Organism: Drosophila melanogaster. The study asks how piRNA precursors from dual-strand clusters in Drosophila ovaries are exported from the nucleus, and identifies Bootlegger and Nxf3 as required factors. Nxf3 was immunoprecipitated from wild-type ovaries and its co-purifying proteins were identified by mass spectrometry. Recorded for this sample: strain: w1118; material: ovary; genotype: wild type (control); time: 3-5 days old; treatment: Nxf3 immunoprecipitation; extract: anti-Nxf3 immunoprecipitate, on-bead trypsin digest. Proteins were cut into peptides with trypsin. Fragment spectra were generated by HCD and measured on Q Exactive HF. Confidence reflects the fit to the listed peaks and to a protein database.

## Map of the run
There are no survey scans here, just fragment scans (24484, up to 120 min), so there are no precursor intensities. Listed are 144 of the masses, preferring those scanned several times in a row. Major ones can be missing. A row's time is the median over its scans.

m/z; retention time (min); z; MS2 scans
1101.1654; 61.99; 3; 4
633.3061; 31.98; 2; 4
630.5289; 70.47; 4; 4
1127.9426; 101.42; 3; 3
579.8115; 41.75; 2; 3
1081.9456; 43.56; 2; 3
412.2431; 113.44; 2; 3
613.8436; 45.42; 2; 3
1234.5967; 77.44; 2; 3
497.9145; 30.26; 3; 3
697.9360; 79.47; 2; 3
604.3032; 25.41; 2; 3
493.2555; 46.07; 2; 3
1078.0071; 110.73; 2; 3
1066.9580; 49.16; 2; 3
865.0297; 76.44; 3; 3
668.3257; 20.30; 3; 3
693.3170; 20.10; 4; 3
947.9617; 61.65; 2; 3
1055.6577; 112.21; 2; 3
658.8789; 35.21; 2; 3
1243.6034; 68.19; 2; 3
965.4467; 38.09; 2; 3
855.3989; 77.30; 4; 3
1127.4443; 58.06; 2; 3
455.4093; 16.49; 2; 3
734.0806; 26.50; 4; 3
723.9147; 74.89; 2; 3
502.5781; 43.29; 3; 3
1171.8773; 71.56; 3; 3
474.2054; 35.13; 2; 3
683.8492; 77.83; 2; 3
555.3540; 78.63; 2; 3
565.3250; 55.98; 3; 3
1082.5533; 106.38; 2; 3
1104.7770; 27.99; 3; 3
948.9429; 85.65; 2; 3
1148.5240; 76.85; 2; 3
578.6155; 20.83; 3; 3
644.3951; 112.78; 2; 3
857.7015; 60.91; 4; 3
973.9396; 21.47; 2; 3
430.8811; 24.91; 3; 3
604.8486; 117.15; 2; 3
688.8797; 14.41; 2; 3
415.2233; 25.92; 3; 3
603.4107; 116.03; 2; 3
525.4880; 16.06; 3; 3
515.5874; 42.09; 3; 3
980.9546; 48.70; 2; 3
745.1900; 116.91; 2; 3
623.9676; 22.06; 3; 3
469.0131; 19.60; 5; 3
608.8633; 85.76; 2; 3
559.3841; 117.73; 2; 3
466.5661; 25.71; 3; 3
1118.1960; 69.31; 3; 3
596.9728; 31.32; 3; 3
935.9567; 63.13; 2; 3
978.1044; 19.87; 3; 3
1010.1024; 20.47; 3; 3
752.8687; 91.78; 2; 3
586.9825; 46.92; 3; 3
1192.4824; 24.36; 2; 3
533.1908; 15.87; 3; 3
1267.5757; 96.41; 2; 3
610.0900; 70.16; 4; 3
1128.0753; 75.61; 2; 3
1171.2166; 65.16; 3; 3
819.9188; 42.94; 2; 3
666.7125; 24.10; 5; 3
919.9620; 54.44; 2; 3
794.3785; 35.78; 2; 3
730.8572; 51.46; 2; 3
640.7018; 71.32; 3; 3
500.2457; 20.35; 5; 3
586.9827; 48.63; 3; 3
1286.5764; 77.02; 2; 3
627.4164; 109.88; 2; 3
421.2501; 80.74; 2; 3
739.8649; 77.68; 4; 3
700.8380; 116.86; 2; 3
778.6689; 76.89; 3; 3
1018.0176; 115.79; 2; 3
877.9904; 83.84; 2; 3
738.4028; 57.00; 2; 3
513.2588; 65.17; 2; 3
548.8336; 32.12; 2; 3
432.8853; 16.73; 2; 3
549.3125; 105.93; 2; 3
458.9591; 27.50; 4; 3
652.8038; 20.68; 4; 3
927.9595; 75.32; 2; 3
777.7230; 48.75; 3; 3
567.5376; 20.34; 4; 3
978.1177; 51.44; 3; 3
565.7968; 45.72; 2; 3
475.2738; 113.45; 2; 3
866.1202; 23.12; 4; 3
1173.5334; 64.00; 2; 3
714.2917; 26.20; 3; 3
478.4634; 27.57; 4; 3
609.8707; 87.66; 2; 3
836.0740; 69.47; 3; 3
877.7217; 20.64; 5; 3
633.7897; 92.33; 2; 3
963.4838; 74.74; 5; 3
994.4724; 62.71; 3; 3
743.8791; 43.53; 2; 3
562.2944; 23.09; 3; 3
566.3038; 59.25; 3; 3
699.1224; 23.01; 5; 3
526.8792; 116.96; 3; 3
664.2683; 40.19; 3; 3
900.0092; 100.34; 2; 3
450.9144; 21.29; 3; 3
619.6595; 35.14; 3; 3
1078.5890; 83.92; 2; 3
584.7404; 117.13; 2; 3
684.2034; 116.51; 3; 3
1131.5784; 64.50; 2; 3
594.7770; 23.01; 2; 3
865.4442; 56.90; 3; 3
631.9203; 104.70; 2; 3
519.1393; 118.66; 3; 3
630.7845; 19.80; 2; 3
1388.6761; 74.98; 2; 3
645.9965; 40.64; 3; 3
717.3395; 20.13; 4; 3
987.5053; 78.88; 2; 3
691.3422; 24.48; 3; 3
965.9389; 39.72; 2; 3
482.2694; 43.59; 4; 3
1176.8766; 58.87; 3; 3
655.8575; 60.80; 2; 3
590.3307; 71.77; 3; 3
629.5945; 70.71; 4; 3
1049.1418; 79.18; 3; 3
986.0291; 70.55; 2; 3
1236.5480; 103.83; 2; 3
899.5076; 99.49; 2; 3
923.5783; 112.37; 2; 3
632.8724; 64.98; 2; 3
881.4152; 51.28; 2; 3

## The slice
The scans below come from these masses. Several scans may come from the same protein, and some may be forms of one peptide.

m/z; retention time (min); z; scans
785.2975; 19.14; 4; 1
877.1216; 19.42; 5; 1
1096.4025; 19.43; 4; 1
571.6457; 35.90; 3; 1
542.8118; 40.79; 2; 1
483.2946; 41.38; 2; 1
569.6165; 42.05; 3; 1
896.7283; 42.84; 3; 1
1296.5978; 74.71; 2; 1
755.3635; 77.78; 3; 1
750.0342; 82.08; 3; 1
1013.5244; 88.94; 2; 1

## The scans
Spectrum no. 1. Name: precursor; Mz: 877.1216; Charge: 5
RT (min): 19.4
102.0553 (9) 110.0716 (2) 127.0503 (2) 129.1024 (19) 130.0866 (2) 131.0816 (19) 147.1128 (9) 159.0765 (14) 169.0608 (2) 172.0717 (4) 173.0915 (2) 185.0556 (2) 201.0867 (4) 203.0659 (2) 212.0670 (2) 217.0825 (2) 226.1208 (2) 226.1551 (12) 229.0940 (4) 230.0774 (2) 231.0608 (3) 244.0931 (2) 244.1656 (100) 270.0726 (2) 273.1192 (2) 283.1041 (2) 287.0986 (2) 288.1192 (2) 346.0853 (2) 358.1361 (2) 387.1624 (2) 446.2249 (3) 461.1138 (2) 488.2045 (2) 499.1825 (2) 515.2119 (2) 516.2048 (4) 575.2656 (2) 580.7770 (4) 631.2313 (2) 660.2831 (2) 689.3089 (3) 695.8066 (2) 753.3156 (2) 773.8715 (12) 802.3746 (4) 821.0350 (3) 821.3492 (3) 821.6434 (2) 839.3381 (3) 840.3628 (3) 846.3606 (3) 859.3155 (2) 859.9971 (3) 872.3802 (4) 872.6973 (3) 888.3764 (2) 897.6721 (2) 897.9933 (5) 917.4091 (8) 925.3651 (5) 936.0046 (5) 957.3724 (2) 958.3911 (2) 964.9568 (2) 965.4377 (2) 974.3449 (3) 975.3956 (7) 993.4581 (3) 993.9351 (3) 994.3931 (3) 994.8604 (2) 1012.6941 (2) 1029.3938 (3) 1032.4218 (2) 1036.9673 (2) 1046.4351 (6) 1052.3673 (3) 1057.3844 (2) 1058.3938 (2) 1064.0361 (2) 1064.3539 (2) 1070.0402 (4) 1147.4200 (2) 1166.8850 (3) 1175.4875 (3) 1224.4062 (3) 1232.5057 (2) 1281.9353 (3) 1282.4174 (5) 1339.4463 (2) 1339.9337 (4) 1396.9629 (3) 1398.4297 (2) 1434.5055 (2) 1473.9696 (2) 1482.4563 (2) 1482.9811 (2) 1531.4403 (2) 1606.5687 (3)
Matched peaks:
147.1128  y1 +K
244.1656  y2 +P
446.2249  y4 +SD
575.2656  y5 +E
689.3089  y6 +N
917.4091  y8 +DL
580.7770  y10++ +DK
695.8066  y12++ +DD
753.3156  y13++ +D
839.3381  y15++ +GD
925.3651  y17++ +GD
859.3155  y23+++
936.0046  y25+++ +DD
974.3449  y26+++ +D
1012.6941  y27+++ +D
159.0765  b2 +SA
273.1192  b3 +N
387.1624  b4 +N
516.2048  b5 +E
631.2313  b6 +D
846.3606  b8 +KS
975.3956  b9 +E
488.2045  b9++
1046.4351  b10 +A
1175.4875  b11 +E
1232.5057  b12 +G
129.1024  y1-H2O
130.0866  y1-NH3
226.1551  y2-H2O
499.1825  b5-NH3
515.2119  b10-NH3++
131.0816  a2
172.0717  internal-GN
173.0915  internal-EA-CO
185.0556  internal-SD-H2O
201.0867  internal-EA
203.0659  internal-SD
217.0825  internal-SE
229.0940  internal-NN
230.0774  internal-ND
231.0608  internal-DD
244.0931  internal-NE
287.0986  internal-GND
288.1192  internal-SEA
346.0853  internal-DDD
358.1361  internal-NNE
461.1138  internal-DDDD
102.0553  immonium E
110.0716  immonium H
Call: SANNEDKSEAEGNDDDDDDDDEHGDGDDDDDKDLNESDPK - very high

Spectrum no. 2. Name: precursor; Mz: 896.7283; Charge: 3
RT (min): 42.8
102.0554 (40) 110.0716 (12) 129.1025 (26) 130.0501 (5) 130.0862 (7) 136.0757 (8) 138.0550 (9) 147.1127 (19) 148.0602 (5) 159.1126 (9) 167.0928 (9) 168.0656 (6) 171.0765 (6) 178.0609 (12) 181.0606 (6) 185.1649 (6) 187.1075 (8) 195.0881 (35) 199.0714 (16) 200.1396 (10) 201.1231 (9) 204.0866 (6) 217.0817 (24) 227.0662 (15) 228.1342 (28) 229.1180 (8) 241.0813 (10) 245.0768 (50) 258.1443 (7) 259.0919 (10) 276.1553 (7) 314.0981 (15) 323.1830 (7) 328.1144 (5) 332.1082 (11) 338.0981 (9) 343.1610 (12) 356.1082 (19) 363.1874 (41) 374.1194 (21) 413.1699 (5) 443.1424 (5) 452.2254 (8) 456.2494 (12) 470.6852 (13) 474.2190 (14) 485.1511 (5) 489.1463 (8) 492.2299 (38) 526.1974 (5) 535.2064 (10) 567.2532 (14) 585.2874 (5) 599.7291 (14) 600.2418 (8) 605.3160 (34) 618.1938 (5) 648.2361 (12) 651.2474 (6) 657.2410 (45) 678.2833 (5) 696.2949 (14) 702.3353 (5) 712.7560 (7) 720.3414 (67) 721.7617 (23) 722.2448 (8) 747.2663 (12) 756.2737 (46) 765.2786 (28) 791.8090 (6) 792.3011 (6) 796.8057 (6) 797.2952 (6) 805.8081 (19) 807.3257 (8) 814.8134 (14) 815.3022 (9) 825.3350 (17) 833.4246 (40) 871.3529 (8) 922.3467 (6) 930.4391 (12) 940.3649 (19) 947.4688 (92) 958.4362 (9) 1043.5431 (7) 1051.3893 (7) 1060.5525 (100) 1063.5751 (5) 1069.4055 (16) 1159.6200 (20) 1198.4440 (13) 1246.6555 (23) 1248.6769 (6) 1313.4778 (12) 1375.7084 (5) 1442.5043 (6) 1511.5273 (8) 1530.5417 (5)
Matched peaks:
147.1127  y1 +K
276.1553  y2 +E
363.1874  y3 +S
492.2299  y4 +E
605.3160  y5 +I
720.3414  y6 +D
833.4246  y7 +I
947.4688  y8 +N
1060.5525  y9 +L
1159.6200  y10 +V
1246.6555  y11 +S
195.0881  b2 +GH
323.1830  b3 +K
452.2254  b4 +E
567.2532  b5 +D
696.2949  b6 +E
825.3350  b7 +E
413.1699  b7++
940.3649  b8 +D
470.6852  b8++
1069.4055  b9 +E
535.2064  b9++
1198.4440  b10 +E
599.7291  b10++
1313.4778  b11 +D
657.2410  b11++
721.7617  b12++ +E
765.2786  b13++ +S
814.8134  b14++ +V
871.3529  b15++ +L
129.1025  y1-H2O
130.0862  y1-NH3
258.1443  y2-H2O
474.2190  y4-H2O
702.3353  y6-H2O
930.4391  y8-NH3
678.2833  b6-H2O
807.3257  b7-H2O
922.3467  b8-H2O
1051.3893  b9-H2O
526.1974  b9-H2O++
648.2361  b11-H2O++
712.7560  b12-H2O++
1511.5273  b13-H2O
756.2737  b13-H2O++
805.8081  b14-H2O++
167.0928  a2
159.1126  internal-SV-CO
187.1075  internal-SV
199.0714  internal-ES-H2O
200.1396  internal-LN-CO
201.1231  internal-ID-CO
217.0817  internal-ES
227.0662  internal-ED-H2O
228.1342  internal-LN
229.1180  internal-ID
241.0813  internal-EE-H2O
245.0768  internal-ED
259.0919  internal-EE
314.0981  internal-DES-H2O
332.1082  internal-DES
343.1610  internal-NID
356.1082  internal-EDE-H2O
374.1194  internal-EDE
489.1463  internal-DEED
102.0554  immonium E
110.0716  immonium H
Call: GHKEDEEDEEDESVLNIDIESEK - very high

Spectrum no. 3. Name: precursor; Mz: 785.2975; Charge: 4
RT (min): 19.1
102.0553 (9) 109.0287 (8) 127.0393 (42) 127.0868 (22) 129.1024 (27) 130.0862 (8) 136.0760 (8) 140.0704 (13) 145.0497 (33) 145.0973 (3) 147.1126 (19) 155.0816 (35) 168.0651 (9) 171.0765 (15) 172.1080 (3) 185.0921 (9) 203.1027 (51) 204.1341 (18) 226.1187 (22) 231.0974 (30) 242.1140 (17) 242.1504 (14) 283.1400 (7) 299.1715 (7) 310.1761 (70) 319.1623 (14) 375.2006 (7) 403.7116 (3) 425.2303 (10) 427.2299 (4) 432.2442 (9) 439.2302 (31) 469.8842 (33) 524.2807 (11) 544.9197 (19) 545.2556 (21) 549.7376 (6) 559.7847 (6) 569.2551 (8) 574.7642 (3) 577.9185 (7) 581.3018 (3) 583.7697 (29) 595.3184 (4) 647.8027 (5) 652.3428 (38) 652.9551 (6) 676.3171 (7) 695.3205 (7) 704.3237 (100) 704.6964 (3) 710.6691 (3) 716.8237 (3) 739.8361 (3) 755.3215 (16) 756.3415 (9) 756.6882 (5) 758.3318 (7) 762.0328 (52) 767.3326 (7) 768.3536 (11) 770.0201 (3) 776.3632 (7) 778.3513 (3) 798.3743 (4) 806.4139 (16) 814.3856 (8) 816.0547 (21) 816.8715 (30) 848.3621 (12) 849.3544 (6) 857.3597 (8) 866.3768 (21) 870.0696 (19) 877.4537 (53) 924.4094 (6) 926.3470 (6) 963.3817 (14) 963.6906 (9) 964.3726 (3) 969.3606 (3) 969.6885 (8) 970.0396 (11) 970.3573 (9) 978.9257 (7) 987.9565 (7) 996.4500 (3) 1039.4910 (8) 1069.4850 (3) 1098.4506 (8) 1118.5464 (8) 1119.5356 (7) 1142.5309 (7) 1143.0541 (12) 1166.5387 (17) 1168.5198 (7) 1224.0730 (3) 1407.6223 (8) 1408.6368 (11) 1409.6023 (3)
Matched peaks:
147.1126  y1 +K
204.1341  y2 +G
319.1623  y3 +D
432.2442  y4 +I
676.3171  y6 +ED
848.3621  y8 +GD
963.3817  y9 +D
926.3470  y26+++
969.3606  y27+++ +E
231.0974  b2 +TE
129.1024  y1-H2O
130.0862  y1-NH3
203.1027  a2
102.0553  immonium E
969.6885  y27+++ iso1
Call: TEEGDEDDHDDDKKAGDDDADGDEDIDGK via the M+2 peak - high

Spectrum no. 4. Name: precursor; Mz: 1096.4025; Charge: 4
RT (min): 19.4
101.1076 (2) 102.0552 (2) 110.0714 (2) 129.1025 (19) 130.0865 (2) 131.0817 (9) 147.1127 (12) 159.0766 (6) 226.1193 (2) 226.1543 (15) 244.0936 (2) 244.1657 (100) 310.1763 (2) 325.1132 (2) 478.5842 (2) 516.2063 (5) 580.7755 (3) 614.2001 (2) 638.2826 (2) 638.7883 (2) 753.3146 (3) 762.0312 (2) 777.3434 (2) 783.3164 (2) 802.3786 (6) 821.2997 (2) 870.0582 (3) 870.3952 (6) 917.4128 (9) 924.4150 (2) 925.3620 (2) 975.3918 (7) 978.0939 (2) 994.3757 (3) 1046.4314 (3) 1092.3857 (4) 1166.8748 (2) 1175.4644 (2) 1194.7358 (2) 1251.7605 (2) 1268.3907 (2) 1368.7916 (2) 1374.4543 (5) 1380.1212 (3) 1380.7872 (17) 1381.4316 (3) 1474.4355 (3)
Matched peaks:
147.1127  y1 +K
244.1657  y2 +P
802.3786  y7
917.4128  y8 +D
580.7755  y10++ +DK
638.2826  y11++ +D
753.3146  y13++ +DD
925.3620  y17++
159.0766  b2 +SA
516.2063  b5 +NNE
975.3918  b9
1046.4314  b10 +A
1175.4644  b11 +E
1380.1212  b38+++
129.1025  y1-H2O
130.0865  y1-NH3
226.1543  y2-H2O
614.2001  b6-NH3
131.0817  a2
244.0936  internal-NE
101.1076  immonium K
102.0552  immonium E
110.0714  immonium H
638.7883  y11++ iso1
Call: SANNEDKSEAEGNDDDDDDDDEHGDGDDDDDKDLNESDPK via the M+1 peak - moderate; else SANNEDKSEAEGN[+0.9840]DDDDDDDDEHGDGDDDDDKDLNESDPK - very low
Deamidation and a 13C precursor both add about 1 Da.

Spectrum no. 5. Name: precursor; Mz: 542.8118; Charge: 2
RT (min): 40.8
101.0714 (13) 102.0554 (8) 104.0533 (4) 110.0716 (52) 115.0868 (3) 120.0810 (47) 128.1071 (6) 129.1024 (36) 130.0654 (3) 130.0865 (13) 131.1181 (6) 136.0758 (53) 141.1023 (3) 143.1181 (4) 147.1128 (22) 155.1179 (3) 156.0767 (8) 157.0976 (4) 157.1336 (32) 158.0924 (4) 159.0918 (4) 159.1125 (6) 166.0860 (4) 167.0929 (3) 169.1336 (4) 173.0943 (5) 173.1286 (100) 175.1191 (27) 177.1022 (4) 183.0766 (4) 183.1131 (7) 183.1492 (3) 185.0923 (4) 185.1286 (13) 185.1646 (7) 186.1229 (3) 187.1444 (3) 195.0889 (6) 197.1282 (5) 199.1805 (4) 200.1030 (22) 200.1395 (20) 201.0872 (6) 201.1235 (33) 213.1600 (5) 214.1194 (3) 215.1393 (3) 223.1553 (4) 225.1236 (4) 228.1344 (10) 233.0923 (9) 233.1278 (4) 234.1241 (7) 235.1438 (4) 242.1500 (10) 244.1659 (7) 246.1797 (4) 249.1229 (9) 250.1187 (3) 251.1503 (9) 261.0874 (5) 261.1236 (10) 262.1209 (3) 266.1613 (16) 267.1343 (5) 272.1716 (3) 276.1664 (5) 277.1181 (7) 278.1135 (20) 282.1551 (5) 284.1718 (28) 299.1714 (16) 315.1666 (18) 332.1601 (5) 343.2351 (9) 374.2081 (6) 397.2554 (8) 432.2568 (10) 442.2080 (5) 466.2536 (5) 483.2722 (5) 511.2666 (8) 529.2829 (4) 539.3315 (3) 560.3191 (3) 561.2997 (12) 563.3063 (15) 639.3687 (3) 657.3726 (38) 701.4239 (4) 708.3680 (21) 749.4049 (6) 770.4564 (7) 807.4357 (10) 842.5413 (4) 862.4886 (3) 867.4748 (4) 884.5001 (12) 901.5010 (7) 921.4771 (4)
Matched peaks:
147.1128  y1 +K
284.1718  y2 +H
397.2554  y3 +L
560.3191  y4 +Y
657.3726  y5 +P
770.4564  y6 +L
884.5001  y7 +N
201.1235  b2 +SL
315.1666  b3 +N
129.1024  y1-H2O
130.0865  y1-NH3
266.1613  y2-H2O
867.4748  y7-NH3
183.1131  b2-H2O
921.4771  b8-NH3
173.1286  a2
374.2081  internal-LPY
511.2666  internal-PYLH
110.0716  immonium H
136.0758  immonium Y
Call: SLNLPYLHK - very high

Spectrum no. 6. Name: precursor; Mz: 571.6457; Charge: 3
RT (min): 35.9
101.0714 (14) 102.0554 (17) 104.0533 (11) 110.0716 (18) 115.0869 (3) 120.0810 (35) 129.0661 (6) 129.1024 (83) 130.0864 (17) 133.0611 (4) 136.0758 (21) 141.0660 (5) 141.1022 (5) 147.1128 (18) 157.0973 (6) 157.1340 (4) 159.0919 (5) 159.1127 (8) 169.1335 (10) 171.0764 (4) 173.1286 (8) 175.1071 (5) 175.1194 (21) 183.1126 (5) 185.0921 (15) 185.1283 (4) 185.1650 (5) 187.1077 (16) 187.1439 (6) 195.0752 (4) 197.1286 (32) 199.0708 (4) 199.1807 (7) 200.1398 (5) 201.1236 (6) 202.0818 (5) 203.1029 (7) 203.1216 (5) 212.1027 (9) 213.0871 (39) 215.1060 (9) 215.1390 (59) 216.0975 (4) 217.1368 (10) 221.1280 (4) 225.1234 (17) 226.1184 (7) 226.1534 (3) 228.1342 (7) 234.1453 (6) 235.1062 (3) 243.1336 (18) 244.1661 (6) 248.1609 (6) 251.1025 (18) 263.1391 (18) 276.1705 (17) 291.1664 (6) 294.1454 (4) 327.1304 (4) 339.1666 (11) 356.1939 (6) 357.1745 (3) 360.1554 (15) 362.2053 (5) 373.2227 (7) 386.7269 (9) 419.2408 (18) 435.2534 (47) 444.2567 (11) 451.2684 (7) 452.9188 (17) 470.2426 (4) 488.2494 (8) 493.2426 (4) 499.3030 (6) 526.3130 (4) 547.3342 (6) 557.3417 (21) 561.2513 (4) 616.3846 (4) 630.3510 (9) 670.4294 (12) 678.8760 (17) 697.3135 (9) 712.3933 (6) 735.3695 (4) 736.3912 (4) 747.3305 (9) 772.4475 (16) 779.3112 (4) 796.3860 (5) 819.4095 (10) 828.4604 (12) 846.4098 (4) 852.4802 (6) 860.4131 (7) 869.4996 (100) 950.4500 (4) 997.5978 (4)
Matched peaks:
175.1194  y1 +R
419.2408  y3 +PF
547.3342  y4 +K
772.4475  y6 +PQ
386.7269  y6++
869.4996  y7 +P
435.2534  y7++
997.5978  y8 +K
499.3030  y8++
630.3510  y10++ +DF
678.8760  y11++ +P
452.9188  y11+++
243.1336  b2 +EL
357.1745  b3 +N
852.4802  y7-NH3
225.1234  b2-H2O
339.1666  b3-H2O
102.0554  a1
215.1390  a2
327.1304  internal-NPD
360.1554  internal-PDF
373.2227  internal-FKP
451.2684  internal-KPPQ
488.2494  internal-PDFK
101.0714  immonium Q
120.0810  immonium F
Call: ELNPDFKPPQKPFR - very high

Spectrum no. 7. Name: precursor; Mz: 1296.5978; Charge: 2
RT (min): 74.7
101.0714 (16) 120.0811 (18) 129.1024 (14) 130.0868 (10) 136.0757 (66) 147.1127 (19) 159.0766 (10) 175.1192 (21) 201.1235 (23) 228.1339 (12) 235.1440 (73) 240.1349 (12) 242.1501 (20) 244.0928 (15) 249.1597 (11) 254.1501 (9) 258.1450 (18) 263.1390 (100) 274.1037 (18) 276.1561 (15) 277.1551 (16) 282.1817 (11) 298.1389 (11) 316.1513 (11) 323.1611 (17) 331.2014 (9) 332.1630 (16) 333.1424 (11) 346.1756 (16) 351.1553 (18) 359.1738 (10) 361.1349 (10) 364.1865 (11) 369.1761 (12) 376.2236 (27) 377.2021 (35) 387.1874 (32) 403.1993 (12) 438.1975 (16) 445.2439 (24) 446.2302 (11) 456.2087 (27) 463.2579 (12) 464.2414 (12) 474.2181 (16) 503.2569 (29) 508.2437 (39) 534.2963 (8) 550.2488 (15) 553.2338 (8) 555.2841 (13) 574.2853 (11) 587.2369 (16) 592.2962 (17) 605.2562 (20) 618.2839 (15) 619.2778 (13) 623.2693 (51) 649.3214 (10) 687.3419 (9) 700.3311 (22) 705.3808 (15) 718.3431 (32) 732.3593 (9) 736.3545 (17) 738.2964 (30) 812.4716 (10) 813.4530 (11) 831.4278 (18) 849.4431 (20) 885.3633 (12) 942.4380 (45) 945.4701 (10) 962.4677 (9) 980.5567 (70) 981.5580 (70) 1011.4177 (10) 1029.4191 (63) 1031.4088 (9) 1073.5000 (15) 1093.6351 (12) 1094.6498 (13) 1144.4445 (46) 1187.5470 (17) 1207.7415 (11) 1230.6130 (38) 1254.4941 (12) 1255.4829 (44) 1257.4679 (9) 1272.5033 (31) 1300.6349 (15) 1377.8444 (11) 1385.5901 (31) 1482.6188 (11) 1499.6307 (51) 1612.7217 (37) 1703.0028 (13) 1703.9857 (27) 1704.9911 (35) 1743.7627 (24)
Matched peaks:
147.1127  y1 +K
276.1561  y2 +E
377.2021  y3 +T
508.2437  y4 +M
623.2693  y5 +D
738.2964  y6 +D
885.3633  y7 +F
1029.4191  y9 +SG
1144.4445  y10 +D
1272.5033  y11 +Q
1385.5901  y12 +I
1499.6307  y13 +N
1612.7217  y14 +L
1743.7627  y15 +M
263.1390  b2 +VY
376.2236  b3 +L
463.2579  b4 +S
534.2963  b5 +A
649.3214  b6 +D
736.3545  b7 +S
849.4431  b8 +L
129.1024  y1-H2O
130.0868  y1-NH3
258.1450  y2-H2O
605.2562  y5-H2O
1011.4177  y9-H2O
1254.4941  y11-H2O
1255.4829  y11-NH3
1482.6188  y13-NH3
445.2439  b4-H2O
718.3431  b7-H2O
831.4278  b8-H2O
962.4677  b9-H2O
235.1440  a2
159.0766  internal-SA
201.1235  internal-LS
228.1339  internal-LN
242.1501  internal-IQ
244.0928  internal-QD
249.1597  internal-YL-CO
274.1037  internal-SAD
277.1551  internal-YL
298.1389  internal-DSL-H2O
316.1513  internal-DSL
332.1630  internal-SLM
346.1756  internal-YLS-H2O
359.1738  internal-MLN
361.1349  internal-SADS
364.1865  internal-YLS
387.1874  internal-LSAD
101.0714  immonium Q
120.0811  immonium F
136.0757  immonium Y
Call: VYLSADSLMLNIQDSGFDDMTEK - very high

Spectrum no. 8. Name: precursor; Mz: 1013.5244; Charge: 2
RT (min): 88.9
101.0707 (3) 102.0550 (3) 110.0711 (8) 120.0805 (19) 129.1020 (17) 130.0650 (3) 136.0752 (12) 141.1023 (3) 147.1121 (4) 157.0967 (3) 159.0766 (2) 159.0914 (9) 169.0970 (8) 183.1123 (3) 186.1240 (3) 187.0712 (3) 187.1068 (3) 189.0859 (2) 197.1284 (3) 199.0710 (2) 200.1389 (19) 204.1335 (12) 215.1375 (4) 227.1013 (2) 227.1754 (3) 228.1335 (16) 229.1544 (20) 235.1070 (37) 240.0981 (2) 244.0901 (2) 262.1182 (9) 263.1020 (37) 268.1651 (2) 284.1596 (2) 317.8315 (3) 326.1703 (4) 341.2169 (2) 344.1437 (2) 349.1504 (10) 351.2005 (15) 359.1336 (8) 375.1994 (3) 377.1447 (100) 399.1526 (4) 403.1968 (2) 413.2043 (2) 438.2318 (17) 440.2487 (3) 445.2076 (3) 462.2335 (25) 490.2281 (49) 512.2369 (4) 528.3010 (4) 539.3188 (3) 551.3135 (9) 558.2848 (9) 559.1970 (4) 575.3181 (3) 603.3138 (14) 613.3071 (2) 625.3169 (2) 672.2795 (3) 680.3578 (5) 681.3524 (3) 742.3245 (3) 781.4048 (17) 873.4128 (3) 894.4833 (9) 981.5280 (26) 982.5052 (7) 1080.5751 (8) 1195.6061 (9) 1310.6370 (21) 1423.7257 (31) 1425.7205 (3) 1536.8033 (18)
Matched peaks:
147.1121  y1 +K
204.1335  y2 +G
351.2005  y3 +F
438.2318  y4 +S
551.3135  y5 +L
680.3578  y6 +E
781.4048  y7 +T
894.4833  y8 +L
981.5280  y9 +S
1080.5751  y10 +V
1195.6061  y11 +D
1310.6370  y12 +D
1423.7257  y13 +L
1536.8033  y14 +I
263.1020  b2 +DF
377.1447  b3 +N
490.2281  b4 +I
603.3138  b5 +I
129.1020  y1-H2O
186.1240  y2-H2O
187.1068  y2-NH3
359.1336  b3-H2O
235.1070  a2
349.1504  a3
462.2335  a4
575.3181  a5
197.1284  internal-LT-H2O
200.1389  internal-NI-CO
215.1375  internal-LT
227.1754  internal-II
228.1335  internal-NI
262.1182  internal-FN
341.2169  internal-NII
344.1437  internal-LDD
375.1994  internal-FNI
102.0550  immonium E
120.0805  immonium F
Call: DFNIILDDVSLTELSFGK - very high

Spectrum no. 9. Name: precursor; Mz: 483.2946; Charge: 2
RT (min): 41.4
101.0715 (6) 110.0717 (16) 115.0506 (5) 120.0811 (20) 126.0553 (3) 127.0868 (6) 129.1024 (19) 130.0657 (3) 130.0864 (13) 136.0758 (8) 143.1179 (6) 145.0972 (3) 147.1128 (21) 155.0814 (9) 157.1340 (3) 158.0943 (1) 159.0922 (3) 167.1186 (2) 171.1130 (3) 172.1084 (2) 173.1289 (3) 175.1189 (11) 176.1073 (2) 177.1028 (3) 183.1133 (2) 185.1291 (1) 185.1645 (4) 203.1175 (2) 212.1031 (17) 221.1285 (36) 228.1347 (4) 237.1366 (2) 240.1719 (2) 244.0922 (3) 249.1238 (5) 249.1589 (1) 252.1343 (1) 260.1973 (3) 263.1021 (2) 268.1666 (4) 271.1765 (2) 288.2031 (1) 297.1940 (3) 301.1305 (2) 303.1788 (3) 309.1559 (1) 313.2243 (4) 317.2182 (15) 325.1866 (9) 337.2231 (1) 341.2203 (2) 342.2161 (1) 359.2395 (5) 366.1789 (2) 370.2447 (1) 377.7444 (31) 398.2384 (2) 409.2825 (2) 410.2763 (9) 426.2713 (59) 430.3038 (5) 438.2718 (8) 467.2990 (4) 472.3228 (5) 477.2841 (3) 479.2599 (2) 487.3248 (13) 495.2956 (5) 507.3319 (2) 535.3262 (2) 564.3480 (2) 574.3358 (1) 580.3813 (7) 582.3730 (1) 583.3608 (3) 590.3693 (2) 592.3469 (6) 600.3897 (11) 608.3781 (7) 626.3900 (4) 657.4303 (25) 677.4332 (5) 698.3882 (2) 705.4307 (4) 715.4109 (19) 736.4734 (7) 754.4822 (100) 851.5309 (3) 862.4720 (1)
Matched peaks:
147.1128  y1 +K
260.1973  y2 +L
317.2182  y3 +G
430.3038  y4 +I
487.3248  y5 +G
657.4303  y7 +GL
754.4822  y8 +P
377.7444  y8++
851.5309  y9 +P
426.2713  y9++
115.0506  b2 +GG
212.1031  b3 +P
309.1559  b4 +P
366.1789  b5 +G
479.2599  b6 +L
129.1024  y1-H2O
130.0864  y1-NH3
127.0868  internal-GP-CO
143.1179  internal-GL-CO
155.0814  internal-GP
171.1130  internal-GL
228.1347  internal-GLG
252.1343  internal-GPP
268.1666  internal-PGL
325.1866  internal-PGLG
341.2203  internal-GLGI
438.2718  internal-PGLGI
495.2956  internal-PGLGIG
535.3262  internal-PPGLGI
Call: GGPPGLGIGLK - very high

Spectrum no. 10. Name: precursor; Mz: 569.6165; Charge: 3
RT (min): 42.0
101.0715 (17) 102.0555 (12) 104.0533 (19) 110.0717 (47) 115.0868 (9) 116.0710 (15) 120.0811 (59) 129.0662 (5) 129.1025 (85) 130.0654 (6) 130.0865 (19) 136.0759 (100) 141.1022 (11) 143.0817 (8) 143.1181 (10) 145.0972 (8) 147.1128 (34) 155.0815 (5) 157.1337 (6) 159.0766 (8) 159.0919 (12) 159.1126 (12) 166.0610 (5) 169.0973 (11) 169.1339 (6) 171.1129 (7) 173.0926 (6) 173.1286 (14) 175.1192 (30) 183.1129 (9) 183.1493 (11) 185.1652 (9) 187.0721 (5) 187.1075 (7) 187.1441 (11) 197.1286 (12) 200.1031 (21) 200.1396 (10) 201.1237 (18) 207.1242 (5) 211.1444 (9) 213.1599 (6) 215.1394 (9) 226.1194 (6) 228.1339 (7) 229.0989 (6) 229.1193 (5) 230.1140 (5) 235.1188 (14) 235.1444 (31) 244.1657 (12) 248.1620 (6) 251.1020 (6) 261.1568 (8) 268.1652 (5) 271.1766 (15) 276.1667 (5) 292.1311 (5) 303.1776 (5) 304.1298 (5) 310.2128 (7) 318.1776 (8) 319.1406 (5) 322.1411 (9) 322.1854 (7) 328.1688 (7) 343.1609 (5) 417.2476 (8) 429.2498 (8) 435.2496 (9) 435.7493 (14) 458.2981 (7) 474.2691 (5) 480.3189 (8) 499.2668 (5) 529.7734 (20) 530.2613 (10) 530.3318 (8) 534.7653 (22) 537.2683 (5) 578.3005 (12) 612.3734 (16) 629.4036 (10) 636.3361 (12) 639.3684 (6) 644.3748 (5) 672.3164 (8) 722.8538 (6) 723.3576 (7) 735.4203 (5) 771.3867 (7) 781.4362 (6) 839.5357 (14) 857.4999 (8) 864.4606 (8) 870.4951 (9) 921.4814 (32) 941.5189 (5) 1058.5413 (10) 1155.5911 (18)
Matched peaks:
175.1192  y1 +R
417.2476  y3 +LE
474.2691  y4 +G
644.3748  y6 +GL
864.4606  y8 +GY
921.4814  y9 +G
1058.5413  y10 +H
529.7734  y10++
1155.5911  y11 +P
578.3005  y11++
722.8538  y14++ +GTM
235.1444  a2
228.1339  internal-GLG
304.1298  internal-YGT-H2O
322.1411  internal-YGT
102.0555  immonium E
104.0533  immonium M
110.0717  immonium H
136.0759  immonium Y
723.3576  y14++ iso1
Call: VYGTMPHGGYGLGLER - very high

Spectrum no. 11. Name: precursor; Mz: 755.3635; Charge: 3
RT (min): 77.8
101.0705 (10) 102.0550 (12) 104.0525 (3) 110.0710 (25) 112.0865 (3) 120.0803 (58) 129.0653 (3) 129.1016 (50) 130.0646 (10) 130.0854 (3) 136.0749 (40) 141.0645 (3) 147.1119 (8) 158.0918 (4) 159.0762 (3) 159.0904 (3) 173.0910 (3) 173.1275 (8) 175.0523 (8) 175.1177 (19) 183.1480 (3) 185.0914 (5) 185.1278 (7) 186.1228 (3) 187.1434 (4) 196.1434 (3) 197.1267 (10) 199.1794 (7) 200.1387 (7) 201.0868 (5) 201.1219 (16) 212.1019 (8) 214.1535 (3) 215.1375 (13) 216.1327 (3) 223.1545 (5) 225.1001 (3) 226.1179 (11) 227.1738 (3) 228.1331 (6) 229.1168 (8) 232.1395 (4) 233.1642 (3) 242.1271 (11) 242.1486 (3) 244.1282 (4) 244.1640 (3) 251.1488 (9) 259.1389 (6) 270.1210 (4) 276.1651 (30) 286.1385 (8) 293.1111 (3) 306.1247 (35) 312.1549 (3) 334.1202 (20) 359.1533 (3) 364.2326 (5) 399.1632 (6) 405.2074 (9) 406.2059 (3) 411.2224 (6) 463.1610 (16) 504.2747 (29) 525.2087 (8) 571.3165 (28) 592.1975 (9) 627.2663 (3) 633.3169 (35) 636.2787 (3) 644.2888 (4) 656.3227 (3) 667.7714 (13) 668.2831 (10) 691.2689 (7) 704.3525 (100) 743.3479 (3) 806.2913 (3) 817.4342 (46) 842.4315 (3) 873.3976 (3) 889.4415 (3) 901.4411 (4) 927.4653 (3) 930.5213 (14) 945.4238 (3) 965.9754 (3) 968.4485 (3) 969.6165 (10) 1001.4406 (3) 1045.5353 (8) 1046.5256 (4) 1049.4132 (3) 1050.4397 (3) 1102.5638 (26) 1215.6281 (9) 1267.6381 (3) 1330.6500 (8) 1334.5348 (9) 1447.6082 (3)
Matched peaks:
175.1177  y1 +R
276.1651  y2 +T
405.2074  y3 +E
504.2747  y4 +V
633.3169  y5 +E
704.3525  y6 +A
817.4342  y7 +L
930.5213  y8 +L
1045.5353  y9 +D
1102.5638  y10 +G
1215.6281  y11 +L
1330.6500  y12 +D
901.4411  y16++
965.9754  y17++ +E
334.1202  b2 +M[+15.9949]W
463.1610  b3 +E
592.1975  b4 +E
691.2689  b5 +V
806.2913  b6 +D
1049.4132  b8 +KD
525.2087  b8++
1334.5348  b11 +LGD
667.7714  b11++
1447.6082  b12 +L
158.0918  y1-NH3
259.1389  y2-NH3
244.1282  y4-NH3++
270.1210  b2-CH4SO
399.1632  b3-CH4SO
306.1247  a2
173.0910  internal-AE-CO
185.1278  internal-LA
199.1794  internal-LL-CO
201.0868  internal-AE
201.1219  internal-EV-CO
227.1738  internal-LL
229.1168  internal-EV
286.1385  internal-DLG
359.1533  internal-DKD
102.0550  immonium E
104.0525  immonium M
112.0865  immonium R-NH3
159.0904  immonium W
Call: M[+15.9949]WEEVDKDLGDLLAEVETR - very high

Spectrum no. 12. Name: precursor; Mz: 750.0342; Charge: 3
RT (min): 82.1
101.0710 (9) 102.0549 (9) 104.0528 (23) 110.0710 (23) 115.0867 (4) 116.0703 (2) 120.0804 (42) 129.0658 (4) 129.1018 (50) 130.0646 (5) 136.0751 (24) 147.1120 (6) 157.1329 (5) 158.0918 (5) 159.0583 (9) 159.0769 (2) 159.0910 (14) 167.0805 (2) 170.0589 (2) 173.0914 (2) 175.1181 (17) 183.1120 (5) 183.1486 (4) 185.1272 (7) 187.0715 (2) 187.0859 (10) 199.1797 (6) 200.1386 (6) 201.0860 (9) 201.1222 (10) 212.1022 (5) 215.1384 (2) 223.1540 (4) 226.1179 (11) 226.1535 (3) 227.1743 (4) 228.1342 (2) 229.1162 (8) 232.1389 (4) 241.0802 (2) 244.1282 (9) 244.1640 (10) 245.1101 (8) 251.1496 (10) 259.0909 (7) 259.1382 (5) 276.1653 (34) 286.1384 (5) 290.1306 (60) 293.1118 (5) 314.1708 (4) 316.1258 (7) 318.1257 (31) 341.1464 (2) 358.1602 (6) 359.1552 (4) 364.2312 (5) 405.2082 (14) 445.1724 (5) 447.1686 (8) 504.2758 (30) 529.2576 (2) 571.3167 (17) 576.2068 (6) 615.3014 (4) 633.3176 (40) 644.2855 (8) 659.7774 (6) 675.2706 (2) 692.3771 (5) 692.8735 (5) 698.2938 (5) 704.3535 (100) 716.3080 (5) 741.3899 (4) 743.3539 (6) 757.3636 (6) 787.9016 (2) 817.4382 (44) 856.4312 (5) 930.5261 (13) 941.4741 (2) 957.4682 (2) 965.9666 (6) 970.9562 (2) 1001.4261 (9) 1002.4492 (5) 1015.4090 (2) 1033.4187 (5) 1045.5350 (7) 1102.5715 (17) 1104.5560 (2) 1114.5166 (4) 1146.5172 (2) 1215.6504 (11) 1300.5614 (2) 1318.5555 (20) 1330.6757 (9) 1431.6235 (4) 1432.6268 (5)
Relative to scan 11, the neutral mass is about 15.99 Da lighter. Recurring here: that scan's y6, y7, y8, y9, y10, y11, y12 and y17++. Shifted by that mass: scan 11's b2 to 318.1257, b3 to 447.1686, b4 to 576.2068, b5 to 675.2706, b8 to 1033.4187.
Matched peaks:
175.1181  y1 +R
276.1653  y2 +T
405.2082  y3 +E
504.2758  y4 +V
633.3176  y5 +E
704.3535  y6 +A
817.4382  y7 +L
930.5261  y8 +L
1045.5350  y9 +D
1102.5715  y10 +G
1215.6504  y11 +L
1330.6757  y12 +D
965.9666  y17++
318.1257  b2 +MW
447.1686  b3 +E
576.2068  b4 +E
675.2706  b5 +V
1033.4187  b8 +DKD
1146.5172  b9 +L
1318.5555  b11 +GD
659.7774  b11++
1431.6235  b12 +L
158.0918  y1-NH3
259.1382  y2-NH3
244.1282  y4-NH3++
615.3014  y5-H2O
957.4682  y17-NH3++
1015.4090  b8-H2O
1300.5614  b11-H2O
290.1306  a2
157.1329  internal-LA-CO
173.0914  internal-AE-CO
185.1272  internal-LA
199.1797  internal-LL-CO
201.0860  internal-AE
201.1222  internal-EV-CO
227.1743  internal-LL
229.1162  internal-EV
241.0802  internal-EE-H2O
259.0909  internal-EE
286.1384  internal-DLG
314.1708  internal-LAE
316.1258  internal-WE
358.1602  internal-EEV
359.1552  internal-DKD
445.1724  internal-WEE
102.0549  immonium E
104.0528  immonium M
159.0910  immonium W
1432.6268  b12 iso1
Call: MWEEVDKDLGDLLAEVETR - very high

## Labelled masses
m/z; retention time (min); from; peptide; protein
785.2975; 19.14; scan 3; TEEGDEDDHDDDKKAGDDDADGDEDIDGK via the M+2 peak; Ciz1
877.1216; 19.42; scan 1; SANNEDKSEAEGNDDDDDDDDEHGDGDDDDDKDLNESDPK; Ciz1
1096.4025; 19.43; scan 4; SANNEDKSEAEGNDDDDDDDDEHGDGDDDDDKDLNESDPK via the M+1 peak (uncertain); Ciz1
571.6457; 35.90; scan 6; ELNPDFKPPQKPFR; AsnRS
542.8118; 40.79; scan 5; SLNLPYLHK; Phb2
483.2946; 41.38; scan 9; GGPPGLGIGLK; Phb2
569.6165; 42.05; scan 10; VYGTMPHGGYGLGLER; AsnRS
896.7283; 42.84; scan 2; GHKEDEEDEEDESVLNIDIESEK; Ciz1
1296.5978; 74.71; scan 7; VYLSADSLMLNIQDSGFDDMTEK; Phb2
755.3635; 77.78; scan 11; M[+15.9949]WEEVDKDLGDLLAEVETR; Ciz1
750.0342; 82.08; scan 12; MWEEVDKDLGDLLAEVETR; Ciz1
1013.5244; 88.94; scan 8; DFNIILDDVSLTELSFGK; Phb2

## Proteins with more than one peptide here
- Scans 1, 2, 3, 4, 11 and 12: 4 peptides of Ciz1 zinc finger protein, isoform A (Ciz1, Q9VT61). These scans cover residues 334-373, 719-747 and 774-815 of its 919 residues.
- Scans 5, 7, 8 and 9: 4 peptides of Prohibitin (Phb2, A8DYI6). These scans cover residues 16-26, 115-123, 175-192 and 272-294 of its 338 residues.
- Scans 6 and 10: 2 peptides of Asparagine--tRNA ligase, cytoplasmic (AsnRS, Q9V434). These scans cover residues 386-399 and 517-532 of its 558 residues.